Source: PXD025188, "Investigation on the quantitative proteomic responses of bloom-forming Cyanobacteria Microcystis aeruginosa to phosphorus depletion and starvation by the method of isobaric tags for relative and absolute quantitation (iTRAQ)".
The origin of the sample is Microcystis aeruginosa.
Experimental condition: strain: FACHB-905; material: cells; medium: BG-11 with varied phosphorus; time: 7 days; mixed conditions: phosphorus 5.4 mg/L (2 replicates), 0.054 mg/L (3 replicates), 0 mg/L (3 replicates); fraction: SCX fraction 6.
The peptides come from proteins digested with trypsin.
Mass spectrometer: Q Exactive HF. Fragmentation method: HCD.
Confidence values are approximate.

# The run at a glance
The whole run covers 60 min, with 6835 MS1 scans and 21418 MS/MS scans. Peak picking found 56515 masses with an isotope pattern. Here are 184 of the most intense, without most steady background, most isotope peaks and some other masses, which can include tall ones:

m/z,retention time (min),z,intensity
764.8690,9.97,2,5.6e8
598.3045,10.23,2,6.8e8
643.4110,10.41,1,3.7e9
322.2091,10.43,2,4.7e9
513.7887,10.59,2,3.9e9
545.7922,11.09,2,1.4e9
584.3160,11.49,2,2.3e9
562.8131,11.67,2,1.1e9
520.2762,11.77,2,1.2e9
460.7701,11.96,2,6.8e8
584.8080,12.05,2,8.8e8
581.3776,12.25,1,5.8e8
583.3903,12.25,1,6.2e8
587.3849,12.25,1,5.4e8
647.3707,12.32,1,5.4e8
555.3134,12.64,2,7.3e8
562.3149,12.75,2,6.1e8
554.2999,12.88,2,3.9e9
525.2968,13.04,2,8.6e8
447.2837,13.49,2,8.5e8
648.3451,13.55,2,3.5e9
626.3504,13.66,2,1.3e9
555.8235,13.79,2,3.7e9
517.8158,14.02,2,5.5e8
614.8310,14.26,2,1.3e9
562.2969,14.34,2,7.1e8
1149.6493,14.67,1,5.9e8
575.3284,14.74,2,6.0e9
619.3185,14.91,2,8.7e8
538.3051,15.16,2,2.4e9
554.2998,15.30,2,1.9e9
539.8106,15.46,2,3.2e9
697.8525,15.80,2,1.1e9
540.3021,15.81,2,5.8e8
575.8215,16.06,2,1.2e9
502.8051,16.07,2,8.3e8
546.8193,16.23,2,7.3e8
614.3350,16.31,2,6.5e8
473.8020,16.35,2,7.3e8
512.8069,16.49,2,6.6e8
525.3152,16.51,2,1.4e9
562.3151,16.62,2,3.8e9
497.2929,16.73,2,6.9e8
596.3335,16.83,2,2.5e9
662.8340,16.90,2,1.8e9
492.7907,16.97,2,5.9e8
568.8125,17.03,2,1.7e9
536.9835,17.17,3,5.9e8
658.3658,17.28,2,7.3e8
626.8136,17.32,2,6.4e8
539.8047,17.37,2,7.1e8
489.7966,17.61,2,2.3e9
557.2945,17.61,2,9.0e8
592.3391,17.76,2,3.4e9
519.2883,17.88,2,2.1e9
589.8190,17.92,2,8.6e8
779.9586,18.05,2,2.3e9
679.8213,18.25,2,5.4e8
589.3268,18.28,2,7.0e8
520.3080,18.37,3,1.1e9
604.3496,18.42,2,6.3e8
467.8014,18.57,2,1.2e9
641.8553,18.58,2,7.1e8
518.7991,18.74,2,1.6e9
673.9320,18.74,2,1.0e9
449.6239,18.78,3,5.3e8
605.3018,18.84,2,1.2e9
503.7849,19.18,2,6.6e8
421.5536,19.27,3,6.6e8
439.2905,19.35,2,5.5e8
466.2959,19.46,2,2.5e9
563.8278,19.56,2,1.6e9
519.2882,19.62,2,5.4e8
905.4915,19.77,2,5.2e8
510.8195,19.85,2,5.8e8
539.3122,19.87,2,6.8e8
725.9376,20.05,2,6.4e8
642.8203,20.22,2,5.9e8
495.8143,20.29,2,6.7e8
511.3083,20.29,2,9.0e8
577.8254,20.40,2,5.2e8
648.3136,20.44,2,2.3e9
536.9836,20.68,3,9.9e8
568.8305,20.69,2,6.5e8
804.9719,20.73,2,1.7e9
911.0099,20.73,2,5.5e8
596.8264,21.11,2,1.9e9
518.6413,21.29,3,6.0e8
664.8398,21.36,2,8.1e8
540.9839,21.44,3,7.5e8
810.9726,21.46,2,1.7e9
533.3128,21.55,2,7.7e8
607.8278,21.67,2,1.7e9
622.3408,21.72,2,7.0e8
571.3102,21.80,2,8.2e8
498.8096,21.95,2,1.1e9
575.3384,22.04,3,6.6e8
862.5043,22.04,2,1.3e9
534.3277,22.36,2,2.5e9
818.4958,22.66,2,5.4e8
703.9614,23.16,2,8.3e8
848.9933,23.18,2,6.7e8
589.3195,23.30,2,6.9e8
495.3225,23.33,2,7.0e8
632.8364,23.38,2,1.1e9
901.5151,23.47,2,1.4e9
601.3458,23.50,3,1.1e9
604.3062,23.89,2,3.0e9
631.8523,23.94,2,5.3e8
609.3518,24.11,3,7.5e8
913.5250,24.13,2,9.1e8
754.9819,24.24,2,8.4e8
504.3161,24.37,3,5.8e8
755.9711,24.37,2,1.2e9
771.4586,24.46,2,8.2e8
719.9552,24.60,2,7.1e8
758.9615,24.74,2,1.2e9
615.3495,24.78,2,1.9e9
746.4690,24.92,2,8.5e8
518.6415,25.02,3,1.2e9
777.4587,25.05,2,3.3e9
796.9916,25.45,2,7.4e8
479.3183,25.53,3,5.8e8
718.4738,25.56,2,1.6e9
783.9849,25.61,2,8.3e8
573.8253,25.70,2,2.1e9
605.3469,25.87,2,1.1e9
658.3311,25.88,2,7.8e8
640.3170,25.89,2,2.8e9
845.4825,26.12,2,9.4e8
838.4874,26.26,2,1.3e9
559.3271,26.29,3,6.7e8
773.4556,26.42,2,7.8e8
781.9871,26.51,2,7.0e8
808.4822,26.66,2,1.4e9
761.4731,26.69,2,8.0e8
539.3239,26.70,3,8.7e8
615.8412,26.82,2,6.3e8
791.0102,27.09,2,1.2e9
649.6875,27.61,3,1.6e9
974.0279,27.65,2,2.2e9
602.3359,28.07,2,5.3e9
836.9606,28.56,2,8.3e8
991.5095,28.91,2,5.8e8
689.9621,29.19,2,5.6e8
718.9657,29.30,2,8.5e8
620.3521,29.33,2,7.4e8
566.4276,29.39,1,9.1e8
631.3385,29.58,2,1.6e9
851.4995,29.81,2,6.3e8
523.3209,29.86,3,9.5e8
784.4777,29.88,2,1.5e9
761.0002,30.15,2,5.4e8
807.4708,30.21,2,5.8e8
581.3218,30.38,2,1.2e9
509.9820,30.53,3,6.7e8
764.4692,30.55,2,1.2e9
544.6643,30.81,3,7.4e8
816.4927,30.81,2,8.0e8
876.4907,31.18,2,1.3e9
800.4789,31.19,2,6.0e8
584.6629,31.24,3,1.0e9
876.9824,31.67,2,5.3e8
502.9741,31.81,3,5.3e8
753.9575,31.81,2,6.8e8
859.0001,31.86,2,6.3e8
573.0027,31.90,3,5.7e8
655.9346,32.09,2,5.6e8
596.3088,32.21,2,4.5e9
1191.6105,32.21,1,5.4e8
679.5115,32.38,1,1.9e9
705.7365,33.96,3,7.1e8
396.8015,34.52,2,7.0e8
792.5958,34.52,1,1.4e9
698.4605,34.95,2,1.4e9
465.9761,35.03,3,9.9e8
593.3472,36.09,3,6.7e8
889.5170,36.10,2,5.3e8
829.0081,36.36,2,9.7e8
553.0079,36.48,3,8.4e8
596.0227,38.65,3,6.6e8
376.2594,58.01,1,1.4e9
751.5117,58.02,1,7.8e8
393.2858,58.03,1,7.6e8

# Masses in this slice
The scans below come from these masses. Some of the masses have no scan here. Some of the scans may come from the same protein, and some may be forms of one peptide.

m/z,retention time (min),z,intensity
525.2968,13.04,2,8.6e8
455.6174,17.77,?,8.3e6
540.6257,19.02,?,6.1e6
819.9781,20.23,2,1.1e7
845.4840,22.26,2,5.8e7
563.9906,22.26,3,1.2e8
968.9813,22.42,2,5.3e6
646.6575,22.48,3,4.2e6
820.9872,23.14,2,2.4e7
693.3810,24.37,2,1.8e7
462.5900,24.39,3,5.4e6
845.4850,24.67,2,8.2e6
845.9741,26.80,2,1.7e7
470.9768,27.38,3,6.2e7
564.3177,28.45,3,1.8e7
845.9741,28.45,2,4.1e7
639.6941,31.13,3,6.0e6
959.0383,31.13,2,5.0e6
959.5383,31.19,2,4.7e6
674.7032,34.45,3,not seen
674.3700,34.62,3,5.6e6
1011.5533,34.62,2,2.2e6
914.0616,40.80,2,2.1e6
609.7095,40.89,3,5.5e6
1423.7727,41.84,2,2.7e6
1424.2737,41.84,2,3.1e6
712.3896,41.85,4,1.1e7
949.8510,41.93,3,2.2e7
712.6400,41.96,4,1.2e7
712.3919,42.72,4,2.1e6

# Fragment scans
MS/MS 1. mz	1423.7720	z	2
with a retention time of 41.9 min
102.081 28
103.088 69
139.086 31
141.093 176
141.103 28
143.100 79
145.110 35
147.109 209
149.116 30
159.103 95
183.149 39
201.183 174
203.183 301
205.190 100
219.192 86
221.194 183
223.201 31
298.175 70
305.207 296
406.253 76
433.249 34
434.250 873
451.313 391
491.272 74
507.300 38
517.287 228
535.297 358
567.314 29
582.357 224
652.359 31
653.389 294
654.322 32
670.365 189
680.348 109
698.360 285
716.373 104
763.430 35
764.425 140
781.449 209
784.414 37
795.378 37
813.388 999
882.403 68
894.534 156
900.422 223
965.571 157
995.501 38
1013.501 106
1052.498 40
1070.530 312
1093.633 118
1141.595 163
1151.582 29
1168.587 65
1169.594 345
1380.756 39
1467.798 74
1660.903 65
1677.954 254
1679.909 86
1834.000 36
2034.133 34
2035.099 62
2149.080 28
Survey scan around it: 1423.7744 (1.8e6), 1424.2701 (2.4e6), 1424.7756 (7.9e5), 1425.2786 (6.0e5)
Peak labels: 451.313 y1, 582.357 y2, 653.389 y3, 781.449 y4, 894.534 y5, 965.571 y6, 1093.633 y7, 1380.756 y10, 1467.798 y11, 1677.954 y13, 1834.000 y15, 2034.133 y17, 434.250 b1, 535.297 b2, 698.360 b3, 813.388 b4, 900.422 b5, 1013.501 b6, 1070.530 b7, 1169.594 b8, 764.425 y4-NH3, 1660.903 y13-NH3, 517.287 b2-H2O, 680.348 b3-H2O, 795.378 b4-H2O, 882.403 b5-H2O, 995.501 b6-H2O, 1052.498 b7-H2O, 1151.582 b8-H2O, 406.253 a1, 507.300 a2, 670.365 a3, 1141.595 a8, 298.175 int. PIS
Match: [iTRAQ8plex]-ETYN[Deamidated]SLGVPISSTVQAIQAMK[iTRAQ8plex]
ID confidence: secure, 99%
Runners-up: none found
Source protein: Allophycocyanin beta subunit (apcB, B0JRU8)

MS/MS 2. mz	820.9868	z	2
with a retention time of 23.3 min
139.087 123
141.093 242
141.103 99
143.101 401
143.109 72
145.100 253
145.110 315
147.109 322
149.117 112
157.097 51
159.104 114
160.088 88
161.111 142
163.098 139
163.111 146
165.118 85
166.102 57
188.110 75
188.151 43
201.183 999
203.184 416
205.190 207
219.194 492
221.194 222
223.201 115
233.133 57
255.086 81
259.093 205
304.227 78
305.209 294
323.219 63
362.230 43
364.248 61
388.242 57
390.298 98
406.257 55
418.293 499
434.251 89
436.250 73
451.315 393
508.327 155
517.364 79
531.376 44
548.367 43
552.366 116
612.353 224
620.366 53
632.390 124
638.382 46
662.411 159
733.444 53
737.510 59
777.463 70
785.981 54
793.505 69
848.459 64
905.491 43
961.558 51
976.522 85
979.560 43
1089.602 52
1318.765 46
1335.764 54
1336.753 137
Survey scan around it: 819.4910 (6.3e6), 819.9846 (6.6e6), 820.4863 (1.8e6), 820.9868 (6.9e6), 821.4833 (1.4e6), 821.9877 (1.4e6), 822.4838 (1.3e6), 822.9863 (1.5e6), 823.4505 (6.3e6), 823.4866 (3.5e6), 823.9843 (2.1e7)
Peak labels: 451.315 y1, 552.366 y2, 793.505 y5, 612.353 y9++, 418.293 b1, 517.364 b2, 632.390 b3, 733.444 b4, 848.459 b5, 905.491 b6, 976.522 b7, 1089.602 b8, 390.298 a1, 305.209 tag ion
Match: [iTRAQ8plex]-LVDTDGAITK[iTRAQ8plex]
ID confidence: secure, 99%
Runners-up: none found
Source protein: thioredoxin-dependent peroxiredoxin (MAE_60930, B0JK61)

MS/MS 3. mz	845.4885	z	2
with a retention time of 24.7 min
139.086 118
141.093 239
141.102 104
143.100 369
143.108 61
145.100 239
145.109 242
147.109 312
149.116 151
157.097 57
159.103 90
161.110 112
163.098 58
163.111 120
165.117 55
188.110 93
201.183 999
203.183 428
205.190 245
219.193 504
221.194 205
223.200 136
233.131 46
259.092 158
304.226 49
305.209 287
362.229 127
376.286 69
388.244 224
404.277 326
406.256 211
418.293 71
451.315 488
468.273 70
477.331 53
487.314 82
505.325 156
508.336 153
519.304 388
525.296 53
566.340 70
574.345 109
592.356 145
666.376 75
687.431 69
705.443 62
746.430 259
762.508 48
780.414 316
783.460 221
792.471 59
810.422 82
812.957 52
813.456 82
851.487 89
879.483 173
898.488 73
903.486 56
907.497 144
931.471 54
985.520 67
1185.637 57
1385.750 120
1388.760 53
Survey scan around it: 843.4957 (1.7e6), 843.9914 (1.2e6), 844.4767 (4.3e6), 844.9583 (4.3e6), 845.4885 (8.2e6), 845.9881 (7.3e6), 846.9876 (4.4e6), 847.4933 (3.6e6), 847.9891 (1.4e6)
Peak labels: 451.315 y1, 508.336 y2, 783.460 y4, 898.488 y5, 985.520 y6, 1185.637 y8, 406.256 b1, 505.325 b2, 592.356 b3, 705.443 b4, 792.471 b5, 907.497 b6, 487.314 b2-H2O, 574.345 b3-H2O, 687.431 b4-H2O, 477.331 a2, 305.209 tag ion
Match: [iTRAQ8plex]-TVSLSDFQGK[iTRAQ8plex]
ID confidence: probable, 90%
Runners-up: none found
Source protein: thioredoxin-dependent peroxiredoxin (MAE_60930, B0JK61)

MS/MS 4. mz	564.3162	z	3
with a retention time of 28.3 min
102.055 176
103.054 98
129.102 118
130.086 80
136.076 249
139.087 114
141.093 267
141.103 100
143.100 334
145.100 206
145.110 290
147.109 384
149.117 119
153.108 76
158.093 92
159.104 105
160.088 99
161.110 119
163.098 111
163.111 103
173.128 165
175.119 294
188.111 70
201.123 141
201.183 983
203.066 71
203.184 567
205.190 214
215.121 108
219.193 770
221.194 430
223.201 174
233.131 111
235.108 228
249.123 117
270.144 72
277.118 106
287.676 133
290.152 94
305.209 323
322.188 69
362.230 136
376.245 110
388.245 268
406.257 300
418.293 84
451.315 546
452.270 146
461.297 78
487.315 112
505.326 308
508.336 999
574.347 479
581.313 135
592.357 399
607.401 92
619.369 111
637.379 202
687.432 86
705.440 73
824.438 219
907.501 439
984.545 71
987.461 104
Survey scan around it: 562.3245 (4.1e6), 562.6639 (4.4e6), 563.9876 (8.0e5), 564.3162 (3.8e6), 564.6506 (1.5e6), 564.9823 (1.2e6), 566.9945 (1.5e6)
Against scan 3, the neutral mass is about 0.96 Da heavier. The peaks in common include that scan's b1, b2, b3, b4, b6, y1 and y2.
Peak labels: 451.315 y1, 508.336 y2, 637.379 y3, 406.257 b1, 505.326 b2, 592.357 b3, 705.440 b4, 907.501 b6, 619.369 y3-H2O, 487.315 b2-H2O, 574.347 b3-H2O, 687.432 b4-H2O, 305.209 tag ion
Match: [iTRAQ8plex]-TVSLSDFQ[Deamidated]GK[iTRAQ8plex]
ID confidence: secure, 98%
Runners-up: none found
Source protein: thioredoxin-dependent peroxiredoxin (MAE_60930, B0JK61)

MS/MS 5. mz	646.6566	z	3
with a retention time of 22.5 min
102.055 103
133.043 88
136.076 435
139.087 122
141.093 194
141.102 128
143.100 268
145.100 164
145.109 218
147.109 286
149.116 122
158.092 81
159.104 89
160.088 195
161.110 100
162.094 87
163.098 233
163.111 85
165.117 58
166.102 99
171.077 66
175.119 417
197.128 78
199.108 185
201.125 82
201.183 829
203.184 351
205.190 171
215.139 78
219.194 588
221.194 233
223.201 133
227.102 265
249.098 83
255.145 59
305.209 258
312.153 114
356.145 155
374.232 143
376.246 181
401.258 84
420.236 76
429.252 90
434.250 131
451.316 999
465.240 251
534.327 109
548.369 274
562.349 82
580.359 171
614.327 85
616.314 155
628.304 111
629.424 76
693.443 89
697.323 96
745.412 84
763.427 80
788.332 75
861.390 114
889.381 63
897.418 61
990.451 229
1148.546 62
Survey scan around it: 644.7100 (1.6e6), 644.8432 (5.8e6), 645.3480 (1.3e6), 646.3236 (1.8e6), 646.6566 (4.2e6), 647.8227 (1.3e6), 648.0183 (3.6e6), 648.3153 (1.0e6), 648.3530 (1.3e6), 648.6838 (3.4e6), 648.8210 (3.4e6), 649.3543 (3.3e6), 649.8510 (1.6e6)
Peak labels: 451.316 y1, 580.359 y2, 693.443 y3, 465.240 b1, 628.304 b2, 788.332 b3, 889.381 b4, 562.349 y2-H2O, 861.390 a4, 356.145 int. PEE, 102.055 immonium E, 133.043 immonium C(cam), 136.076 immonium Y, 305.209 tag ion
Match: [iTRAQ8plex]-C[Carbamidomethyl]YC[Carbamidomethyl]TPEELEK[iTRAQ8plex] with an M+1 precursor
ID confidence: secure, 99%
Runners-up: none found
Source protein: Glutamate--tRNA ligase (gltX, B0JY53)

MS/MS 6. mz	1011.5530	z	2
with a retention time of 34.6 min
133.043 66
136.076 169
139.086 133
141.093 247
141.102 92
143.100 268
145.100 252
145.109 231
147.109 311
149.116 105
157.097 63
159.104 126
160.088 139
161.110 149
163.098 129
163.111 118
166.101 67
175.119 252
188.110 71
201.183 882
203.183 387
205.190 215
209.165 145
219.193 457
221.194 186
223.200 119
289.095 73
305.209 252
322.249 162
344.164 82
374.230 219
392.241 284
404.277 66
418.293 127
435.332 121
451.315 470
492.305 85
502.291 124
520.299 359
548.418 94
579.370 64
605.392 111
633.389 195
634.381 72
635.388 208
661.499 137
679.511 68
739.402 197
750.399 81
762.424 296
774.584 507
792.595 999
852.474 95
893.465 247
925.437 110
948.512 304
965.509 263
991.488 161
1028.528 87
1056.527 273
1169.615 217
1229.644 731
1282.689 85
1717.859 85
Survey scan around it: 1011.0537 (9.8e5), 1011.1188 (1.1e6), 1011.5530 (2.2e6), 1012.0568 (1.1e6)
Peak labels: 451.315 y1, 579.370 y2, 739.402 y3, 392.241 b1, 520.299 b2, 633.389 b3, 762.424 b4, 893.465 b5, 1056.527 b6, 1169.615 b7, 1282.689 b8, 502.291 b2-H2O, 492.305 a2, 605.392 a3, 1028.528 a6, 133.043 immonium C(cam), 136.076 immonium Y, 305.209 tag ion
Match: [iTRAQ8plex]-SQIEMYLIC[Carbamidomethyl]QK[iTRAQ8plex] with an M+1 precursor
ID confidence: secure, 99%
Runners-up: none found
Source protein: Histidine-specific methyltransferase SAM-dependent domain-containing protein (MAE_42320, B0JS96)

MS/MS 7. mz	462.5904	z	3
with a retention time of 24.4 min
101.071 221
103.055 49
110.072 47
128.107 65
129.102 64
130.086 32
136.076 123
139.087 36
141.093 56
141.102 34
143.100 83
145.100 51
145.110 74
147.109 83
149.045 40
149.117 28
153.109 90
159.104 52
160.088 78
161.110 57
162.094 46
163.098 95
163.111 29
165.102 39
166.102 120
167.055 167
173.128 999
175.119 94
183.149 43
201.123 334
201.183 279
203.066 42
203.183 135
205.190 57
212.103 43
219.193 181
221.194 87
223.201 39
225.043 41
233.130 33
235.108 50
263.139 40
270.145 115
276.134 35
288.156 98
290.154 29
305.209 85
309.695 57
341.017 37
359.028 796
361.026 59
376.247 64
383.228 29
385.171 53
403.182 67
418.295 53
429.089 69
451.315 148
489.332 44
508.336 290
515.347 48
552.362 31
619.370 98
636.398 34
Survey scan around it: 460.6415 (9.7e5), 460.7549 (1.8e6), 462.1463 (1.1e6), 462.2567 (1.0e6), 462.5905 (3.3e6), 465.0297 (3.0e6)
Peak labels: 451.315 y1, 508.336 y2, 636.398 y3, 201.123 b2, 288.156 b3, 619.370 y3-NH3, 270.145 b3-H2O, 383.228 b4-H2O, 173.128 a2, 403.182 int. SLSD, 101.071 immonium Q
Match: TVSLSDFQGK[iTRAQ8plex]
ID confidence: secure, 99%
Runners-up: none found
Source protein: thioredoxin-dependent peroxiredoxin (MAE_60930, B0JK61)

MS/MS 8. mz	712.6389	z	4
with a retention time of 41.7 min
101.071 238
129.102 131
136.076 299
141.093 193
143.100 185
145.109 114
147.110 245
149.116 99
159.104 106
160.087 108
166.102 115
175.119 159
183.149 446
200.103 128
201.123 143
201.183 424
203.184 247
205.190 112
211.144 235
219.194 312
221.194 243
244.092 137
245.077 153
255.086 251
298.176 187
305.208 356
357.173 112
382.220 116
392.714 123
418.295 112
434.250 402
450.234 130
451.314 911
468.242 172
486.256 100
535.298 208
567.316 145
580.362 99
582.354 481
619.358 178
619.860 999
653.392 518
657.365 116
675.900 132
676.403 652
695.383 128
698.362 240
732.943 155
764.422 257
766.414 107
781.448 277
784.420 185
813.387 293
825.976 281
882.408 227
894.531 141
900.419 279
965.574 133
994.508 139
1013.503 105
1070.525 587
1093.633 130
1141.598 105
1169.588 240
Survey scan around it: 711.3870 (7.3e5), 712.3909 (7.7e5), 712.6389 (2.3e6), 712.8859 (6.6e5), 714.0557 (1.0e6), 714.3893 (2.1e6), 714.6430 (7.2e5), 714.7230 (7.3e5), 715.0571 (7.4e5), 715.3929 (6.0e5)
Peak labels: 451.314 y1, 582.354 y2, 653.392 y3, 781.448 y4, 894.531 y5, 965.574 y6, 1093.633 y7, 434.250 b1, 535.298 b2, 698.362 b3, 813.387 b4, 900.419 b5, 1013.503 b6, 1070.525 b7, 1169.588 b8, 764.422 y4-NH3, 882.408 b5-H2O, 1141.598 a8, 298.176 int. PIS, 101.071 immonium Q, 136.076 immonium Y, 305.208 tag ion
Match: [iTRAQ8plex]-ETYN[Deamidated]SLGVPISSTVQAIQAMK[iTRAQ8plex] with an M+1 precursor
ID confidence: probable, 90%
Runners-up: none found
Source protein: Allophycocyanin beta subunit (apcB, B0JRU8)

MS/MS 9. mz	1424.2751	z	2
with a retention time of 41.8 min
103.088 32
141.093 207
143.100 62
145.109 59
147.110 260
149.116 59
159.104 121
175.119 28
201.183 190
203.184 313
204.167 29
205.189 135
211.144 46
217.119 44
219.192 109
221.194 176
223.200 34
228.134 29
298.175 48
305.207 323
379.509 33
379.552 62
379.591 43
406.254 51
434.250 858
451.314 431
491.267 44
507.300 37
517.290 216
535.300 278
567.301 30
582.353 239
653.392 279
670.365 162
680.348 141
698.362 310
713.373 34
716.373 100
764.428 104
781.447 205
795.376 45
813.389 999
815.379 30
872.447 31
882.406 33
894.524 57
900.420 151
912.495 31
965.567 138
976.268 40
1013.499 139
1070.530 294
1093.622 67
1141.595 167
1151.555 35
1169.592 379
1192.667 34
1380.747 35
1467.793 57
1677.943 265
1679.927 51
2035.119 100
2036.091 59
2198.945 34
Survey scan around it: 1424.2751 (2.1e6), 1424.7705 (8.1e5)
Peak labels: 451.314 y1, 582.353 y2, 653.392 y3, 781.447 y4, 894.524 y5, 965.567 y6, 1093.622 y7, 1467.793 y11, 1677.943 y13, 434.250 b1, 535.300 b2, 698.362 b3, 813.389 b4, 900.420 b5, 1013.499 b6, 1070.530 b7, 1169.592 b8, 764.428 y4-NH3, 517.290 b2-H2O, 680.348 b3-H2O, 795.376 b4-H2O, 882.406 b5-H2O, 406.254 a1, 507.300 a2, 670.365 a3, 1141.595 a8, 211.144 int. PI, 228.134 int. VQ, 298.175 int. PIS
Match: [iTRAQ8plex]-ETYN[Deamidated]SLGVPISSTVQAIQAMK[iTRAQ8plex] with an M+1 precursor
ID confidence: probable, 90%
Runners-up: none found
Source protein: Allophycocyanin beta subunit (apcB, B0JRU8)

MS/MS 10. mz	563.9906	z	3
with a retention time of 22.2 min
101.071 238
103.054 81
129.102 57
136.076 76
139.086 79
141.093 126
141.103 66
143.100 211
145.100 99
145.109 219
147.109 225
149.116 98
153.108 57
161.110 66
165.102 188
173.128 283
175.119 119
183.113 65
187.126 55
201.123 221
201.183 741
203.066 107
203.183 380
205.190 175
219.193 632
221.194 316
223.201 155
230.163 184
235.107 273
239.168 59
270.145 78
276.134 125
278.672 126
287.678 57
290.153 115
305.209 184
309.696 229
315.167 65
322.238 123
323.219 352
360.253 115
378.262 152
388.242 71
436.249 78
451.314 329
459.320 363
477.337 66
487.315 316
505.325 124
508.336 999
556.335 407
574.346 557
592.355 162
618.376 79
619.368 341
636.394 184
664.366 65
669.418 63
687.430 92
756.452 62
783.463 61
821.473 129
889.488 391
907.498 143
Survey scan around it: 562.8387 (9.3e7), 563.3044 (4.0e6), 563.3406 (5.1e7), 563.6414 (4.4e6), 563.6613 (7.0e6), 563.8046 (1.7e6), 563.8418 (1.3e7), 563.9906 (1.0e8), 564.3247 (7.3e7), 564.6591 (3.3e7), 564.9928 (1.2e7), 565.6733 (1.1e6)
The same neutral mass as scan 3, at another charge, but 2 min earlier. The peaks in common include that scan's b2, b3, b6, y1, y2 and y4.
Peak labels: 451.314 y1, 508.336 y2, 636.394 y3, 783.463 y4, 505.325 b2, 592.355 b3, 907.498 b6, 619.368 y3-NH3, 487.315 b2-H2O, 574.346 b3-H2O, 687.430 b4-H2O, 889.488 b6-H2O, 378.262 a1, 101.071 immonium Q, 305.209 tag ion
Match: [iTRAQ8plex]-TVSLSDFQGK[iTRAQ8plex]
ID confidence: secure, 99%
Runners-up: none found
Source protein: thioredoxin-dependent peroxiredoxin (MAE_60930, B0JK61)

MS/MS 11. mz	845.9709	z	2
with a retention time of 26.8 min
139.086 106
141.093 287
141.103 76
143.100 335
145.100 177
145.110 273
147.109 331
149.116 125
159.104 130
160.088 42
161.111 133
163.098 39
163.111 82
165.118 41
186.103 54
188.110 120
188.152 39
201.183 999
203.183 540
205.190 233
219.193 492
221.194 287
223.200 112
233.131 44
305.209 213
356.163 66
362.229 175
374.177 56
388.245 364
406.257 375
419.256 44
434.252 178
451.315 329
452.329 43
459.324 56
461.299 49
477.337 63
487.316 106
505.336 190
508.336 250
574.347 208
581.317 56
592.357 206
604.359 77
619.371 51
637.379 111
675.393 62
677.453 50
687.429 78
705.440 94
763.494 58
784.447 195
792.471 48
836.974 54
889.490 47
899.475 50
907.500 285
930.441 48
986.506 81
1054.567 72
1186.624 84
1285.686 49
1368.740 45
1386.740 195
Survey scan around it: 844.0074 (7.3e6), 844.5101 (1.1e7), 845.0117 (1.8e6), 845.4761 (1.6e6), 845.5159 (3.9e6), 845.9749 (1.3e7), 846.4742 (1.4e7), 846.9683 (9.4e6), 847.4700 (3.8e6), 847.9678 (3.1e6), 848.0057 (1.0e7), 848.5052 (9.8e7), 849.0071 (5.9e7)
Same neutral mass as scan 4, at another charge, but 2 min earlier. Recurring here: scan 4's b1, b3, b4, b6, y1, y2 and y3.
Peak labels: 451.315 y1, 508.336 y2, 637.379 y3, 784.447 y4, 899.475 y5, 986.506 y6, 1186.624 y8, 1285.686 y9, 406.257 b1, 592.357 b3, 705.440 b4, 792.471 b5, 907.500 b6, 1054.567 b7, 619.371 y3-H2O, 487.316 b2-H2O, 574.347 b3-H2O, 687.429 b4-H2O, 889.490 b6-H2O, 836.974 precursor-H2O++, 305.209 tag ion
Match: [iTRAQ8plex]-TVSLSDFQ[Deamidated]GK[iTRAQ8plex]
ID confidence: secure, 99%
Runners-up: none found
Source protein: thioredoxin-dependent peroxiredoxin (MAE_60930, B0JK61)

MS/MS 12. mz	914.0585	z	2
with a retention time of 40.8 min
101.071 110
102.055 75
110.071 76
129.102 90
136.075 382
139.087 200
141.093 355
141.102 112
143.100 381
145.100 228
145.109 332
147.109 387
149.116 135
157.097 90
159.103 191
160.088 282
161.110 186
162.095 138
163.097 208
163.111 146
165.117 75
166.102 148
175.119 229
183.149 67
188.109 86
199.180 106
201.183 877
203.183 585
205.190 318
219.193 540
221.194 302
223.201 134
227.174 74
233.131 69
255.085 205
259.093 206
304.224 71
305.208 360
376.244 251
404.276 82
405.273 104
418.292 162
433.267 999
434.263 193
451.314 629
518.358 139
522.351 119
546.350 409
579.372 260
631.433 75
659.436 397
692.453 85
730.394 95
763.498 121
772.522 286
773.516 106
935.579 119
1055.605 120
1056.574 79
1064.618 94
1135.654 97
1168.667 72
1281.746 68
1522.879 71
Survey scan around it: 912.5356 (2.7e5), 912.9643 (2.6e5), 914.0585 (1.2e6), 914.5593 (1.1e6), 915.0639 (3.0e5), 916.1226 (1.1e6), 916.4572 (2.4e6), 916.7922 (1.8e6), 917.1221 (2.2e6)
Peak labels: 451.314 y1, 522.351 y2, 579.372 y3, 692.453 y4, 763.498 y5, 1055.605 y7, 1168.667 y8, 1281.746 y9, 433.267 b1, 546.350 b2, 659.436 b3, 772.522 b4, 935.579 b5, 1064.618 b6, 1135.654 b7, 405.273 a1, 518.358 a2, 631.433 a3, 101.071 immonium Q, 102.055 immonium E, 136.075 immonium Y, 305.208 tag ion
Match: [iTRAQ8plex]-QILLYEALGAK[iTRAQ8plex]
ID confidence: secure, 99%
Runners-up: none found
Source protein: Glutamate--tRNA ligase (gltX, B0JY53)

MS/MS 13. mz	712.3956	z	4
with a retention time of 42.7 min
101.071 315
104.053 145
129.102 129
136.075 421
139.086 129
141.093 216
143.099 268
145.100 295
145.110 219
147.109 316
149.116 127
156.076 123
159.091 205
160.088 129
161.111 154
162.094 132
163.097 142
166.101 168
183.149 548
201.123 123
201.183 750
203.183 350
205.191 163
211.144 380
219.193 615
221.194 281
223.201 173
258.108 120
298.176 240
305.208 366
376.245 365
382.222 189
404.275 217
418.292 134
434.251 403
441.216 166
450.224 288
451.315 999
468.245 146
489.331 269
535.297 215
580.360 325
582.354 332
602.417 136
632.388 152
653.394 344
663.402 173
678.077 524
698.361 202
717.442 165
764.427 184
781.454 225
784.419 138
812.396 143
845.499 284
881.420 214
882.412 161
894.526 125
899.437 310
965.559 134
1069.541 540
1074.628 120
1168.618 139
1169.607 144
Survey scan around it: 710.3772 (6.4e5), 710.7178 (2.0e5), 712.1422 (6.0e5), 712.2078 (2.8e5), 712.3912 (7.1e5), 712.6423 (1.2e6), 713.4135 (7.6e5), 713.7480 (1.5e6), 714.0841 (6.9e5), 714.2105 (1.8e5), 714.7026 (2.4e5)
Peak labels: 451.315 y1, 582.354 y2, 653.394 y3, 781.454 y4, 894.526 y5, 965.559 y6, 434.251 b1, 535.297 b2, 698.361 b3, 812.396 b4, 899.437 b5, 1069.541 b7, 1168.618 b8, 764.427 y4-NH3, 881.420 b5-H2O, 882.412 b5-NH3, 298.176 int. PIS, 101.071 immonium Q, 104.053 immonium M, 136.075 immonium Y, 305.208 tag ion
Match: [iTRAQ8plex]-ETYNSLGVPISSTVQAIQAMK[iTRAQ8plex] with an M+1 precursor
ID confidence: secure, 98%
Runners-up: none found
Source protein: Allophycocyanin beta subunit (apcB, B0JRU8)

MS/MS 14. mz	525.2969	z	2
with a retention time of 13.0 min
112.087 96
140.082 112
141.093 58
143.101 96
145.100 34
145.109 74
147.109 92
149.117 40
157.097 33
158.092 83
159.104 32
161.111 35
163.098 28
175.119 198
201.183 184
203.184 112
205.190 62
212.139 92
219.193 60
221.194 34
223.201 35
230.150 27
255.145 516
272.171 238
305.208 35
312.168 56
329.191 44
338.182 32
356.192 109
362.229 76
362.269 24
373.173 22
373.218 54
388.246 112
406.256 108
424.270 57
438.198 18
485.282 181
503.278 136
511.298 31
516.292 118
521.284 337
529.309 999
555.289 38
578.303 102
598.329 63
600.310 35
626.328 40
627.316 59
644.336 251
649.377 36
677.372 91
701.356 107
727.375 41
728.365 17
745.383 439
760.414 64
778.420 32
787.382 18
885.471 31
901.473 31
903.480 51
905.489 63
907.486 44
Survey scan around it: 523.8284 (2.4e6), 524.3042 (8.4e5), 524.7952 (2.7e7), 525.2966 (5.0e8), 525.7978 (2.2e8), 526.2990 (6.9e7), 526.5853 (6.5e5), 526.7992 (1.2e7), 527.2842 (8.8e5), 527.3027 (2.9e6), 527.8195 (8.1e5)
Peak labels: 175.119 y1, 272.171 y2, 373.218 y3, 362.229 b1, 677.372 b4, 778.420 b5, 158.092 y1-NH3, 255.145 y2-NH3, 356.192 y3-NH3, 760.414 b5-H2O, 649.377 a4, 516.292 precursor-H2O++, 112.087 immonium R-NH3
Match: [iTRAQ8plex]-GDLSTPR
ID confidence: outside chance, 25%
Runners-up: none found
Source protein: DUF3370 domain-containing protein (MAE_04620, B0JNC0), if the peptide is right

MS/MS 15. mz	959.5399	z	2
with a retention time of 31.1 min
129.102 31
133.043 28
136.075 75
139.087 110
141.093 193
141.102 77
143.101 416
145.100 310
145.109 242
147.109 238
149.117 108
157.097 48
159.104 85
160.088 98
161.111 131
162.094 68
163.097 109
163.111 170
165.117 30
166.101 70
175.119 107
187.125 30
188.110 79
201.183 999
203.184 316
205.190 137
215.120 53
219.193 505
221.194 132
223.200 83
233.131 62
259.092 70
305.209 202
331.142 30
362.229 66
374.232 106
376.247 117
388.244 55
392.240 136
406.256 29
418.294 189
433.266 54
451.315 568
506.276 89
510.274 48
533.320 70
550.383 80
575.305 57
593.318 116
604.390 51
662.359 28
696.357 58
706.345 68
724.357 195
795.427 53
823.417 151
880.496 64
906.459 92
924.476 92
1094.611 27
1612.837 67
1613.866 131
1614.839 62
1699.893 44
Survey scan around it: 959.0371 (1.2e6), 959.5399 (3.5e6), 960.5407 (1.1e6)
Peak labels: 451.315 y1, 550.383 y2, 392.240 b1, 506.276 b2, 593.318 b3, 724.357 b4, 823.417 b5, 924.476 b6, 575.305 b3-H2O, 706.345 b4-H2O, 906.459 b6-H2O, 696.357 a4, 795.427 a5, 133.043 immonium C(cam), 305.209 tag ion
Match: [iTRAQ8plex]-SNSMVTLGC[Carbamidomethyl]LVK[iTRAQ8plex] with an M+1 precursor
ID confidence: secure, 99%
Runners-up: none found

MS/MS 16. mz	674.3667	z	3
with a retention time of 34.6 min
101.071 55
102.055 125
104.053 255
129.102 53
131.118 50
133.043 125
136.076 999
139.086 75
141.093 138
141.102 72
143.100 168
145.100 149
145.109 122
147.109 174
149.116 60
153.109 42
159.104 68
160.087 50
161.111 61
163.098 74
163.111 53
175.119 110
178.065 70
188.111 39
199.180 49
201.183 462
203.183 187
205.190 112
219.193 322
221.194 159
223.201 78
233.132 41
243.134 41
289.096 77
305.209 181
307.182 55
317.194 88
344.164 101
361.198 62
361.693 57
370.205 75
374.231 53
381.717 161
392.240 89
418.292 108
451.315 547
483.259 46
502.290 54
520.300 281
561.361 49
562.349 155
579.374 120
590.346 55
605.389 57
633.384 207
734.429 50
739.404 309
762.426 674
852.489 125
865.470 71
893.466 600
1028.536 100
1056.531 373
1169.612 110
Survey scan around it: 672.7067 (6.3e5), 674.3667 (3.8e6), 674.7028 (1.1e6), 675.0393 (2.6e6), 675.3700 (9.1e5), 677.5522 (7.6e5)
Peak labels: 451.315 y1, 579.374 y2, 739.404 y3, 370.205 y3++, 852.489 y4, 392.240 b1, 520.300 b2, 633.384 b3, 762.426 b4, 893.466 b5, 1056.531 b6, 1169.612 b7, 561.361 y2-H2O, 562.349 y2-NH3, 361.693 y3-NH3++, 502.290 b2-H2O, 605.389 a3, 734.429 a4, 865.470 a5, 1028.536 a6, 243.134 int. IE, 289.096 int. C[Carbamidomethyl]Q, 101.071 immonium Q, 102.055 immonium E, 104.053 immonium M, 133.043 immonium C(cam), 136.076 immonium Y, 305.209 tag ion
Match: [iTRAQ8plex]-SQIEMYLIC[Carbamidomethyl]QK[iTRAQ8plex]
ID confidence: secure, 99%
Runners-up: none found
Source protein: Histidine-specific methyltransferase SAM-dependent domain-containing protein (MAE_42320, B0JS96)

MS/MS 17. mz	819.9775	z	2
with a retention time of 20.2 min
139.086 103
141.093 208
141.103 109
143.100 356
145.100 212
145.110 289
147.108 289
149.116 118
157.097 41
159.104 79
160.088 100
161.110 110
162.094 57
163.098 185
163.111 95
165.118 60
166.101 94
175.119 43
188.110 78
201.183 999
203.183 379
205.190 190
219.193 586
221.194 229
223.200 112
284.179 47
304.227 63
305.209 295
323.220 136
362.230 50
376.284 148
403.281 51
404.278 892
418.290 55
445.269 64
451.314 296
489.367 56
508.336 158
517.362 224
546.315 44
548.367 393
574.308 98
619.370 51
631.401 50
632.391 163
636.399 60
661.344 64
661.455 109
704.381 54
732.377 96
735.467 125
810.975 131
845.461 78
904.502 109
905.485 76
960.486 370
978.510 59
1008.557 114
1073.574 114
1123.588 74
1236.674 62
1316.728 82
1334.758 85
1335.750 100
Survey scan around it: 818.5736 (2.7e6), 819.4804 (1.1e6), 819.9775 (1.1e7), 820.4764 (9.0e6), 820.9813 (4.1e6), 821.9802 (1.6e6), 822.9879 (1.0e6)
Peak labels: 451.314 y1, 508.336 y2, 636.399 y3, 735.467 y4, 1008.557 y7, 404.278 b1, 517.362 b2, 631.401 b3, 904.502 b6, 619.370 y3-NH3, 376.284 a1, 489.367 a2, 810.975 precursor-H2O++, 305.209 tag ion
Match: [iTRAQ8plex]-VINSADVQGK[iTRAQ8plex]
ID confidence: secure, 99%
Runners-up: none found
Source protein: Allophycocyanin beta subunit (apcB, B0JRU8)

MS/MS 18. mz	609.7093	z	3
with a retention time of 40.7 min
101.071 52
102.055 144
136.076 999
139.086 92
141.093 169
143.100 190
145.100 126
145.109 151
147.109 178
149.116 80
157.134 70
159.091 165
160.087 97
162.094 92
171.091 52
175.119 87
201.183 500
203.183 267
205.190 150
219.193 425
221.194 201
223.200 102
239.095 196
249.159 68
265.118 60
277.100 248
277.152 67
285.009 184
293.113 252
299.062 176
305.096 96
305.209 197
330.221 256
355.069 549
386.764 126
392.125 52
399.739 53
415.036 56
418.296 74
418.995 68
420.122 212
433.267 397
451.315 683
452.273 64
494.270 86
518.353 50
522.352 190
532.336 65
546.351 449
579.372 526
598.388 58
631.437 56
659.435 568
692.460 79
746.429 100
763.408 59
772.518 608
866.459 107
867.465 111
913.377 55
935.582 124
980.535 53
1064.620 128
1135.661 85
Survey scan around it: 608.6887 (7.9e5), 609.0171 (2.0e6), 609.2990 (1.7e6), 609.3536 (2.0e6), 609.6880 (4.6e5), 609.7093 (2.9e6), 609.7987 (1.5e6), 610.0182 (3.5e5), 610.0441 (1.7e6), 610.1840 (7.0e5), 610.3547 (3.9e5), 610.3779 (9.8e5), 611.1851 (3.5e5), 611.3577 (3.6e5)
Same neutral mass as scan 12, in a different charge state and at about the same time. The peaks in common include scan 12's b4, b5, b6, b7, y1, y2, y3 and y4.
Peak labels: 451.315 y1, 522.352 y2, 579.372 y3, 692.460 y4, 433.267 b1, 546.351 b2, 659.435 b3, 772.518 b4, 935.582 b5, 1064.620 b6, 1135.661 b7, 518.353 a2, 631.437 a3, 249.159 int. LY-CO, 265.118 int. YE-CO, 277.152 int. LY, 293.113 int. YE, 101.071 immonium Q, 102.055 immonium E, 136.076 immonium Y, 305.209 tag ion
Match: [iTRAQ8plex]-QILLYEALGAK[iTRAQ8plex]
ID confidence: secure, 99%
Runners-up: none found
Source protein: Glutamate--tRNA ligase (gltX, B0JY53)

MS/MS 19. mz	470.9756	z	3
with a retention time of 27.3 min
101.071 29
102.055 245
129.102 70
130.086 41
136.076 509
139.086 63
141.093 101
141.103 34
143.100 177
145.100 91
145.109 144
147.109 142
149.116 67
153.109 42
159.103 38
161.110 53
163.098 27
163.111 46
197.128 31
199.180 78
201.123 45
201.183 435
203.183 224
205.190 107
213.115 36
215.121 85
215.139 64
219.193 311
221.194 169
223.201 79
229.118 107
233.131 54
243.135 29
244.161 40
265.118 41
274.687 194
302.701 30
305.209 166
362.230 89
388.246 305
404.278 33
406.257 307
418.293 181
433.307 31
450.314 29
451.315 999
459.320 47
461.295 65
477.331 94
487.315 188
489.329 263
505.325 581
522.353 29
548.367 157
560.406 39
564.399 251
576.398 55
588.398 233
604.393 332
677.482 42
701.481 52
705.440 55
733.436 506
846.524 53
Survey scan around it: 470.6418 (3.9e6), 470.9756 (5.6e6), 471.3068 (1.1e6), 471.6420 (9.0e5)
Peak labels: 451.315 y1, 564.399 y2, 677.482 y3, 406.257 b1, 505.325 b2, 604.393 b3, 733.436 b4, 846.524 b5, 433.307 y1-H2O, 487.315 b2-H2O, 477.331 a2, 576.398 a3, 705.440 a4, 102.055 immonium E, 305.209 tag ion
Match: [iTRAQ8plex]-TVVELIK[iTRAQ8plex] with an M+1 precursor
ID confidence: secure, 99%
Runners-up: none found
Source protein: Superoxide dismutase (sodB, B0JVI0)

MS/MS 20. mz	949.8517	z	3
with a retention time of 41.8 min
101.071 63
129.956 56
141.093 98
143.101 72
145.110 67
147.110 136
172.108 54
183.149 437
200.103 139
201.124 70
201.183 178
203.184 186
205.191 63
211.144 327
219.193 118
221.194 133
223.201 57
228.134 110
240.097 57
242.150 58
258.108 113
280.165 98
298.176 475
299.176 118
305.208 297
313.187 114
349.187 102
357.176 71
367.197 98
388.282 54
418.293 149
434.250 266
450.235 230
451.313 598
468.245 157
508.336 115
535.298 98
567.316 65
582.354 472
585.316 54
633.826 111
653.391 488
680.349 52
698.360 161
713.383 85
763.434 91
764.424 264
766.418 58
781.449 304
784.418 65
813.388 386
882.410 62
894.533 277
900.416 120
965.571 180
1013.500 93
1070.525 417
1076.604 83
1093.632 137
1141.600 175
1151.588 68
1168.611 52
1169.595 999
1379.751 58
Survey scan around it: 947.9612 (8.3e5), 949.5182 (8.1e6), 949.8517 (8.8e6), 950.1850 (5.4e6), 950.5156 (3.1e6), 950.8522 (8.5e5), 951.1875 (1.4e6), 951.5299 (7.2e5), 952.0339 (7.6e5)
Peak labels: 451.313 y1, 582.354 y2, 653.391 y3, 781.449 y4, 894.533 y5, 965.571 y6, 1093.632 y7, 434.250 b1, 535.298 b2, 698.360 b3, 813.388 b4, 900.416 b5, 1013.500 b6, 1070.525 b7, 1169.595 b8, 763.434 y4-H2O, 764.424 y4-NH3, 1076.604 y7-NH3, 680.349 b3-H2O, 882.410 b5-H2O, 1151.588 b8-H2O, 1141.600 a8, 172.108 int. QA-CO, 183.149 int. PI-CO, 200.103 int. QA, 201.124 int. SL, 211.144 int. PI, 228.134 int. VQ, 242.150 int. IQ, 280.165 int. PIS-H2O, 298.176 int. PIS, 313.187 int. QAI, 585.316 int. PISSTV, 101.071 immonium Q, 305.208 tag ion
Match: [iTRAQ8plex]-ETYN[Deamidated]SLGVPISSTVQAIQAMK[iTRAQ8plex] with an M+1 precursor
ID confidence: probable, 90%
Runners-up: none found
Source protein: Allophycocyanin beta subunit (apcB, B0JRU8)

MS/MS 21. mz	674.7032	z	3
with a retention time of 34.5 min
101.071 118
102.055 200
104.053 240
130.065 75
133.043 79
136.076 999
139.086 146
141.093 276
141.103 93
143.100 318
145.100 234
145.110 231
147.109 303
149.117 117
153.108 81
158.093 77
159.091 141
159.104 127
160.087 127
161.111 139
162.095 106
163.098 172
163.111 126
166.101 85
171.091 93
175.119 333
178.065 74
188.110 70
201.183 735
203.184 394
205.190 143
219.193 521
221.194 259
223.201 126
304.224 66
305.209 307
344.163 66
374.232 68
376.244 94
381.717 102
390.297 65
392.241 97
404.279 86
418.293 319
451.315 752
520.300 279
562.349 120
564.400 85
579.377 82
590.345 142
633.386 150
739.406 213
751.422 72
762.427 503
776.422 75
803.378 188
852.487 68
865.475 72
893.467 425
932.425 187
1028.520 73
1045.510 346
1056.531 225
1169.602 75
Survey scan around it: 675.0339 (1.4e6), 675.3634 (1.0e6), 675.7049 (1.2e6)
Peak labels: 451.315 y1, 579.377 y2, 739.406 y3, 852.487 y4, 392.241 b1, 520.300 b2, 633.386 b3, 762.427 b4, 893.467 b5, 1056.531 b6, 1169.602 b7, 562.349 y2-NH3, 865.475 a5, 101.071 immonium Q, 102.055 immonium E, 104.053 immonium M, 133.043 immonium C(cam), 136.076 immonium Y, 305.209 tag ion
Match: [iTRAQ8plex]-SQIEMYLIC[Carbamidomethyl]QK[iTRAQ8plex] with an M+1 precursor
ID confidence: secure, 99%
Runners-up: none found
Source protein: Histidine-specific methyltransferase SAM-dependent domain-containing protein (MAE_42320, B0JS96)

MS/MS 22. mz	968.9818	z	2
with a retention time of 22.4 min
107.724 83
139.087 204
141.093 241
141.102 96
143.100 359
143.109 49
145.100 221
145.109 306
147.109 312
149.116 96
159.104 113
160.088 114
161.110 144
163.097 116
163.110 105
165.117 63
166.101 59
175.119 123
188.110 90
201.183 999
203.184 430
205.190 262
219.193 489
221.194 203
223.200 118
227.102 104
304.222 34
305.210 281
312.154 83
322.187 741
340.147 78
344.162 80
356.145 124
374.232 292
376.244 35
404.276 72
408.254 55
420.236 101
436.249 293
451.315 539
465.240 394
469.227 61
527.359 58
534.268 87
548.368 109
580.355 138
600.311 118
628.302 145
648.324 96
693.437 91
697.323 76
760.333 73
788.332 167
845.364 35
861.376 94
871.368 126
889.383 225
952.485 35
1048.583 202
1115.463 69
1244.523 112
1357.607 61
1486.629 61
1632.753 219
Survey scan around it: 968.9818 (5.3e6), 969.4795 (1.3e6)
Peak labels: 451.315 y1, 580.355 y2, 693.437 y3, 1048.583 y6, 465.240 b1, 628.302 b2, 788.332 b3, 889.383 b4, 1115.463 b6, 1244.523 b7, 1357.607 b8, 1486.629 b9, 871.368 b4-H2O, 600.311 a2, 760.333 a3, 356.145 int. PEE, 469.227 int. PEEL, 305.210 tag ion
Match: [iTRAQ8plex]-C[Carbamidomethyl]YC[Carbamidomethyl]TPEELEK[iTRAQ8plex]
ID confidence: secure, 99%
Runners-up: none found
Source protein: Glutamate--tRNA ligase (gltX, B0JY53)

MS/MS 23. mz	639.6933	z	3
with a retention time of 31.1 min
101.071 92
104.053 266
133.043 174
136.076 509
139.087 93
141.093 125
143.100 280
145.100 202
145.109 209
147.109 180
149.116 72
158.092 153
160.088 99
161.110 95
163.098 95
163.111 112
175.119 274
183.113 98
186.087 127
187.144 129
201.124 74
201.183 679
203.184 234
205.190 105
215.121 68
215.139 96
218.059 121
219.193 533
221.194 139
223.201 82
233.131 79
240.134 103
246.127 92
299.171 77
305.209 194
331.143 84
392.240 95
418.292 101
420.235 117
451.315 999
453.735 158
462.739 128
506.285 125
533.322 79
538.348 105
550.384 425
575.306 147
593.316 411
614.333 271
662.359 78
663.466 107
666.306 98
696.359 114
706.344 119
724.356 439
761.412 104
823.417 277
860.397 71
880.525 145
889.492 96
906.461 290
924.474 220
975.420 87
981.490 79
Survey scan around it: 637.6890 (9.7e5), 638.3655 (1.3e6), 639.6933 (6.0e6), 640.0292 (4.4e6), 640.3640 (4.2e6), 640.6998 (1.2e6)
Peak labels: 451.315 y1, 550.384 y2, 663.466 y3, 880.525 y5, 392.240 b1, 506.285 b2, 593.316 b3, 724.356 b4, 823.417 b5, 924.474 b6, 575.306 b3-H2O, 706.344 b4-H2O, 906.461 b6-H2O, 696.359 a4, 331.143 int. LGC[Carbamidomethyl], 104.053 immonium M, 133.043 immonium C(cam), 305.209 tag ion
Match: [iTRAQ8plex]-SNSMVTLGC[Carbamidomethyl]LVK[iTRAQ8plex]
ID confidence: secure, 99%
Runners-up: none found

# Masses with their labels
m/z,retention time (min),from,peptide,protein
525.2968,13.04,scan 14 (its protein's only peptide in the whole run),[iTRAQ8plex]-GDLSTPR (only a guess),"DUF3370 domain-containing protein (B0JNC0), if the peptide is right (rests on one peptide)"
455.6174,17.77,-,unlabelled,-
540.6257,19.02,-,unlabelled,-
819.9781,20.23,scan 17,[iTRAQ8plex]-VINSADVQGK[iTRAQ8plex],apcB
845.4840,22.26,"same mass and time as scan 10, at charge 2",[iTRAQ8plex]-TVSLSDFQGK[iTRAQ8plex],thioredoxin-dependent peroxiredoxin (B0JK61)
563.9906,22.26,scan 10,[iTRAQ8plex]-TVSLSDFQGK[iTRAQ8plex],thioredoxin-dependent peroxiredoxin (B0JK61)
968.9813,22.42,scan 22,[iTRAQ8plex]-C[Carbamidomethyl]YC[Carbamidomethyl]TPEELEK[iTRAQ8plex],gltX
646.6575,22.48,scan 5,[iTRAQ8plex]-C[Carbamidomethyl]YC[Carbamidomethyl]TPEELEK[iTRAQ8plex] with an M+1 precursor,gltX
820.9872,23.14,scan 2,[iTRAQ8plex]-LVDTDGAITK[iTRAQ8plex],thioredoxin-dependent peroxiredoxin (B0JK61)
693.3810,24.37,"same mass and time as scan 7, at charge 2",TVSLSDFQGK[iTRAQ8plex],thioredoxin-dependent peroxiredoxin (B0JK61)
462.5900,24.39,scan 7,TVSLSDFQGK[iTRAQ8plex],thioredoxin-dependent peroxiredoxin (B0JK61)
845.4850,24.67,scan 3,[iTRAQ8plex]-TVSLSDFQGK[iTRAQ8plex],thioredoxin-dependent peroxiredoxin (B0JK61)
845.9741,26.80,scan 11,[iTRAQ8plex]-TVSLSDFQ[Deamidated]GK[iTRAQ8plex],thioredoxin-dependent peroxiredoxin (B0JK61)
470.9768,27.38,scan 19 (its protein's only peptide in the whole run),[iTRAQ8plex]-TVVELIK[iTRAQ8plex] with an M+1 precursor,sodB (rests on one peptide)
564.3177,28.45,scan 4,[iTRAQ8plex]-TVSLSDFQ[Deamidated]GK[iTRAQ8plex],thioredoxin-dependent peroxiredoxin (B0JK61)
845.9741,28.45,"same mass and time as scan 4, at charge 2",[iTRAQ8plex]-TVSLSDFQ[Deamidated]GK[iTRAQ8plex],thioredoxin-dependent peroxiredoxin (B0JK61)
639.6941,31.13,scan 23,[iTRAQ8plex]-SNSMVTLGC[Carbamidomethyl]LVK[iTRAQ8plex],-
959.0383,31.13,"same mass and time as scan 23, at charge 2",[iTRAQ8plex]-SNSMVTLGC[Carbamidomethyl]LVK[iTRAQ8plex],-
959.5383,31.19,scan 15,[iTRAQ8plex]-SNSMVTLGC[Carbamidomethyl]LVK[iTRAQ8plex] with an M+1 precursor,-
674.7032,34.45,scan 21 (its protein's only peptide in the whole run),[iTRAQ8plex]-SQIEMYLIC[Carbamidomethyl]QK[iTRAQ8plex] with an M+1 precursor,Histidine-specific methyltransferase SAM-dependent domain-containing protein (B0JS96) (rests on one peptide)
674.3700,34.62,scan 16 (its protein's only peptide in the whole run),[iTRAQ8plex]-SQIEMYLIC[Carbamidomethyl]QK[iTRAQ8plex],Histidine-specific methyltransferase SAM-dependent domain-containing protein (B0JS96) (rests on one peptide)
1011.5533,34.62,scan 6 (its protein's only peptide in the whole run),[iTRAQ8plex]-SQIEMYLIC[Carbamidomethyl]QK[iTRAQ8plex] with an M+1 precursor,Histidine-specific methyltransferase SAM-dependent domain-containing protein (B0JS96) (rests on one peptide)
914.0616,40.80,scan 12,[iTRAQ8plex]-QILLYEALGAK[iTRAQ8plex],gltX
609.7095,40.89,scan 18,[iTRAQ8plex]-QILLYEALGAK[iTRAQ8plex],gltX
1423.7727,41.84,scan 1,[iTRAQ8plex]-ETYN[Deamidated]SLGVPISSTVQAIQAMK[iTRAQ8plex],apcB
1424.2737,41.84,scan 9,[iTRAQ8plex]-ETYN[Deamidated]SLGVPISSTVQAIQAMK[iTRAQ8plex] with an M+1 precursor,apcB
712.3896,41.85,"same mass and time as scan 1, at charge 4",[iTRAQ8plex]-ETYN[Deamidated]SLGVPISSTVQAIQAMK[iTRAQ8plex],apcB
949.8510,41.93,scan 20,[iTRAQ8plex]-ETYN[Deamidated]SLGVPISSTVQAIQAMK[iTRAQ8plex] with an M+1 precursor,apcB
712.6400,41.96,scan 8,[iTRAQ8plex]-ETYN[Deamidated]SLGVPISSTVQAIQAMK[iTRAQ8plex] with an M+1 precursor,apcB
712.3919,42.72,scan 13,[iTRAQ8plex]-ETYNSLGVPISSTVQAIQAMK[iTRAQ8plex] with an M+1 precursor,apcB

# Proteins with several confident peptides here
- Scans 1, 8, 9, 13, 17 and 20: 2 peptides of Allophycocyanin beta subunit (apcB, B0JRU8). These scans cover residues 8-17 and 114-134 of its 161 residues.
- Scans 2, 3, 4, 7, 10 and 11: 2 peptides of thioredoxin-dependent peroxiredoxin (MAE_60930, B0JK61). These scans cover residues 21-30 and 91-100 of its 144 residues.
- Scans 5, 12, 18 and 22: 2 peptides of Glutamate--tRNA ligase (gltX, B0JY53). These scans cover residues 98-107 and 223-233 of its 480 residues.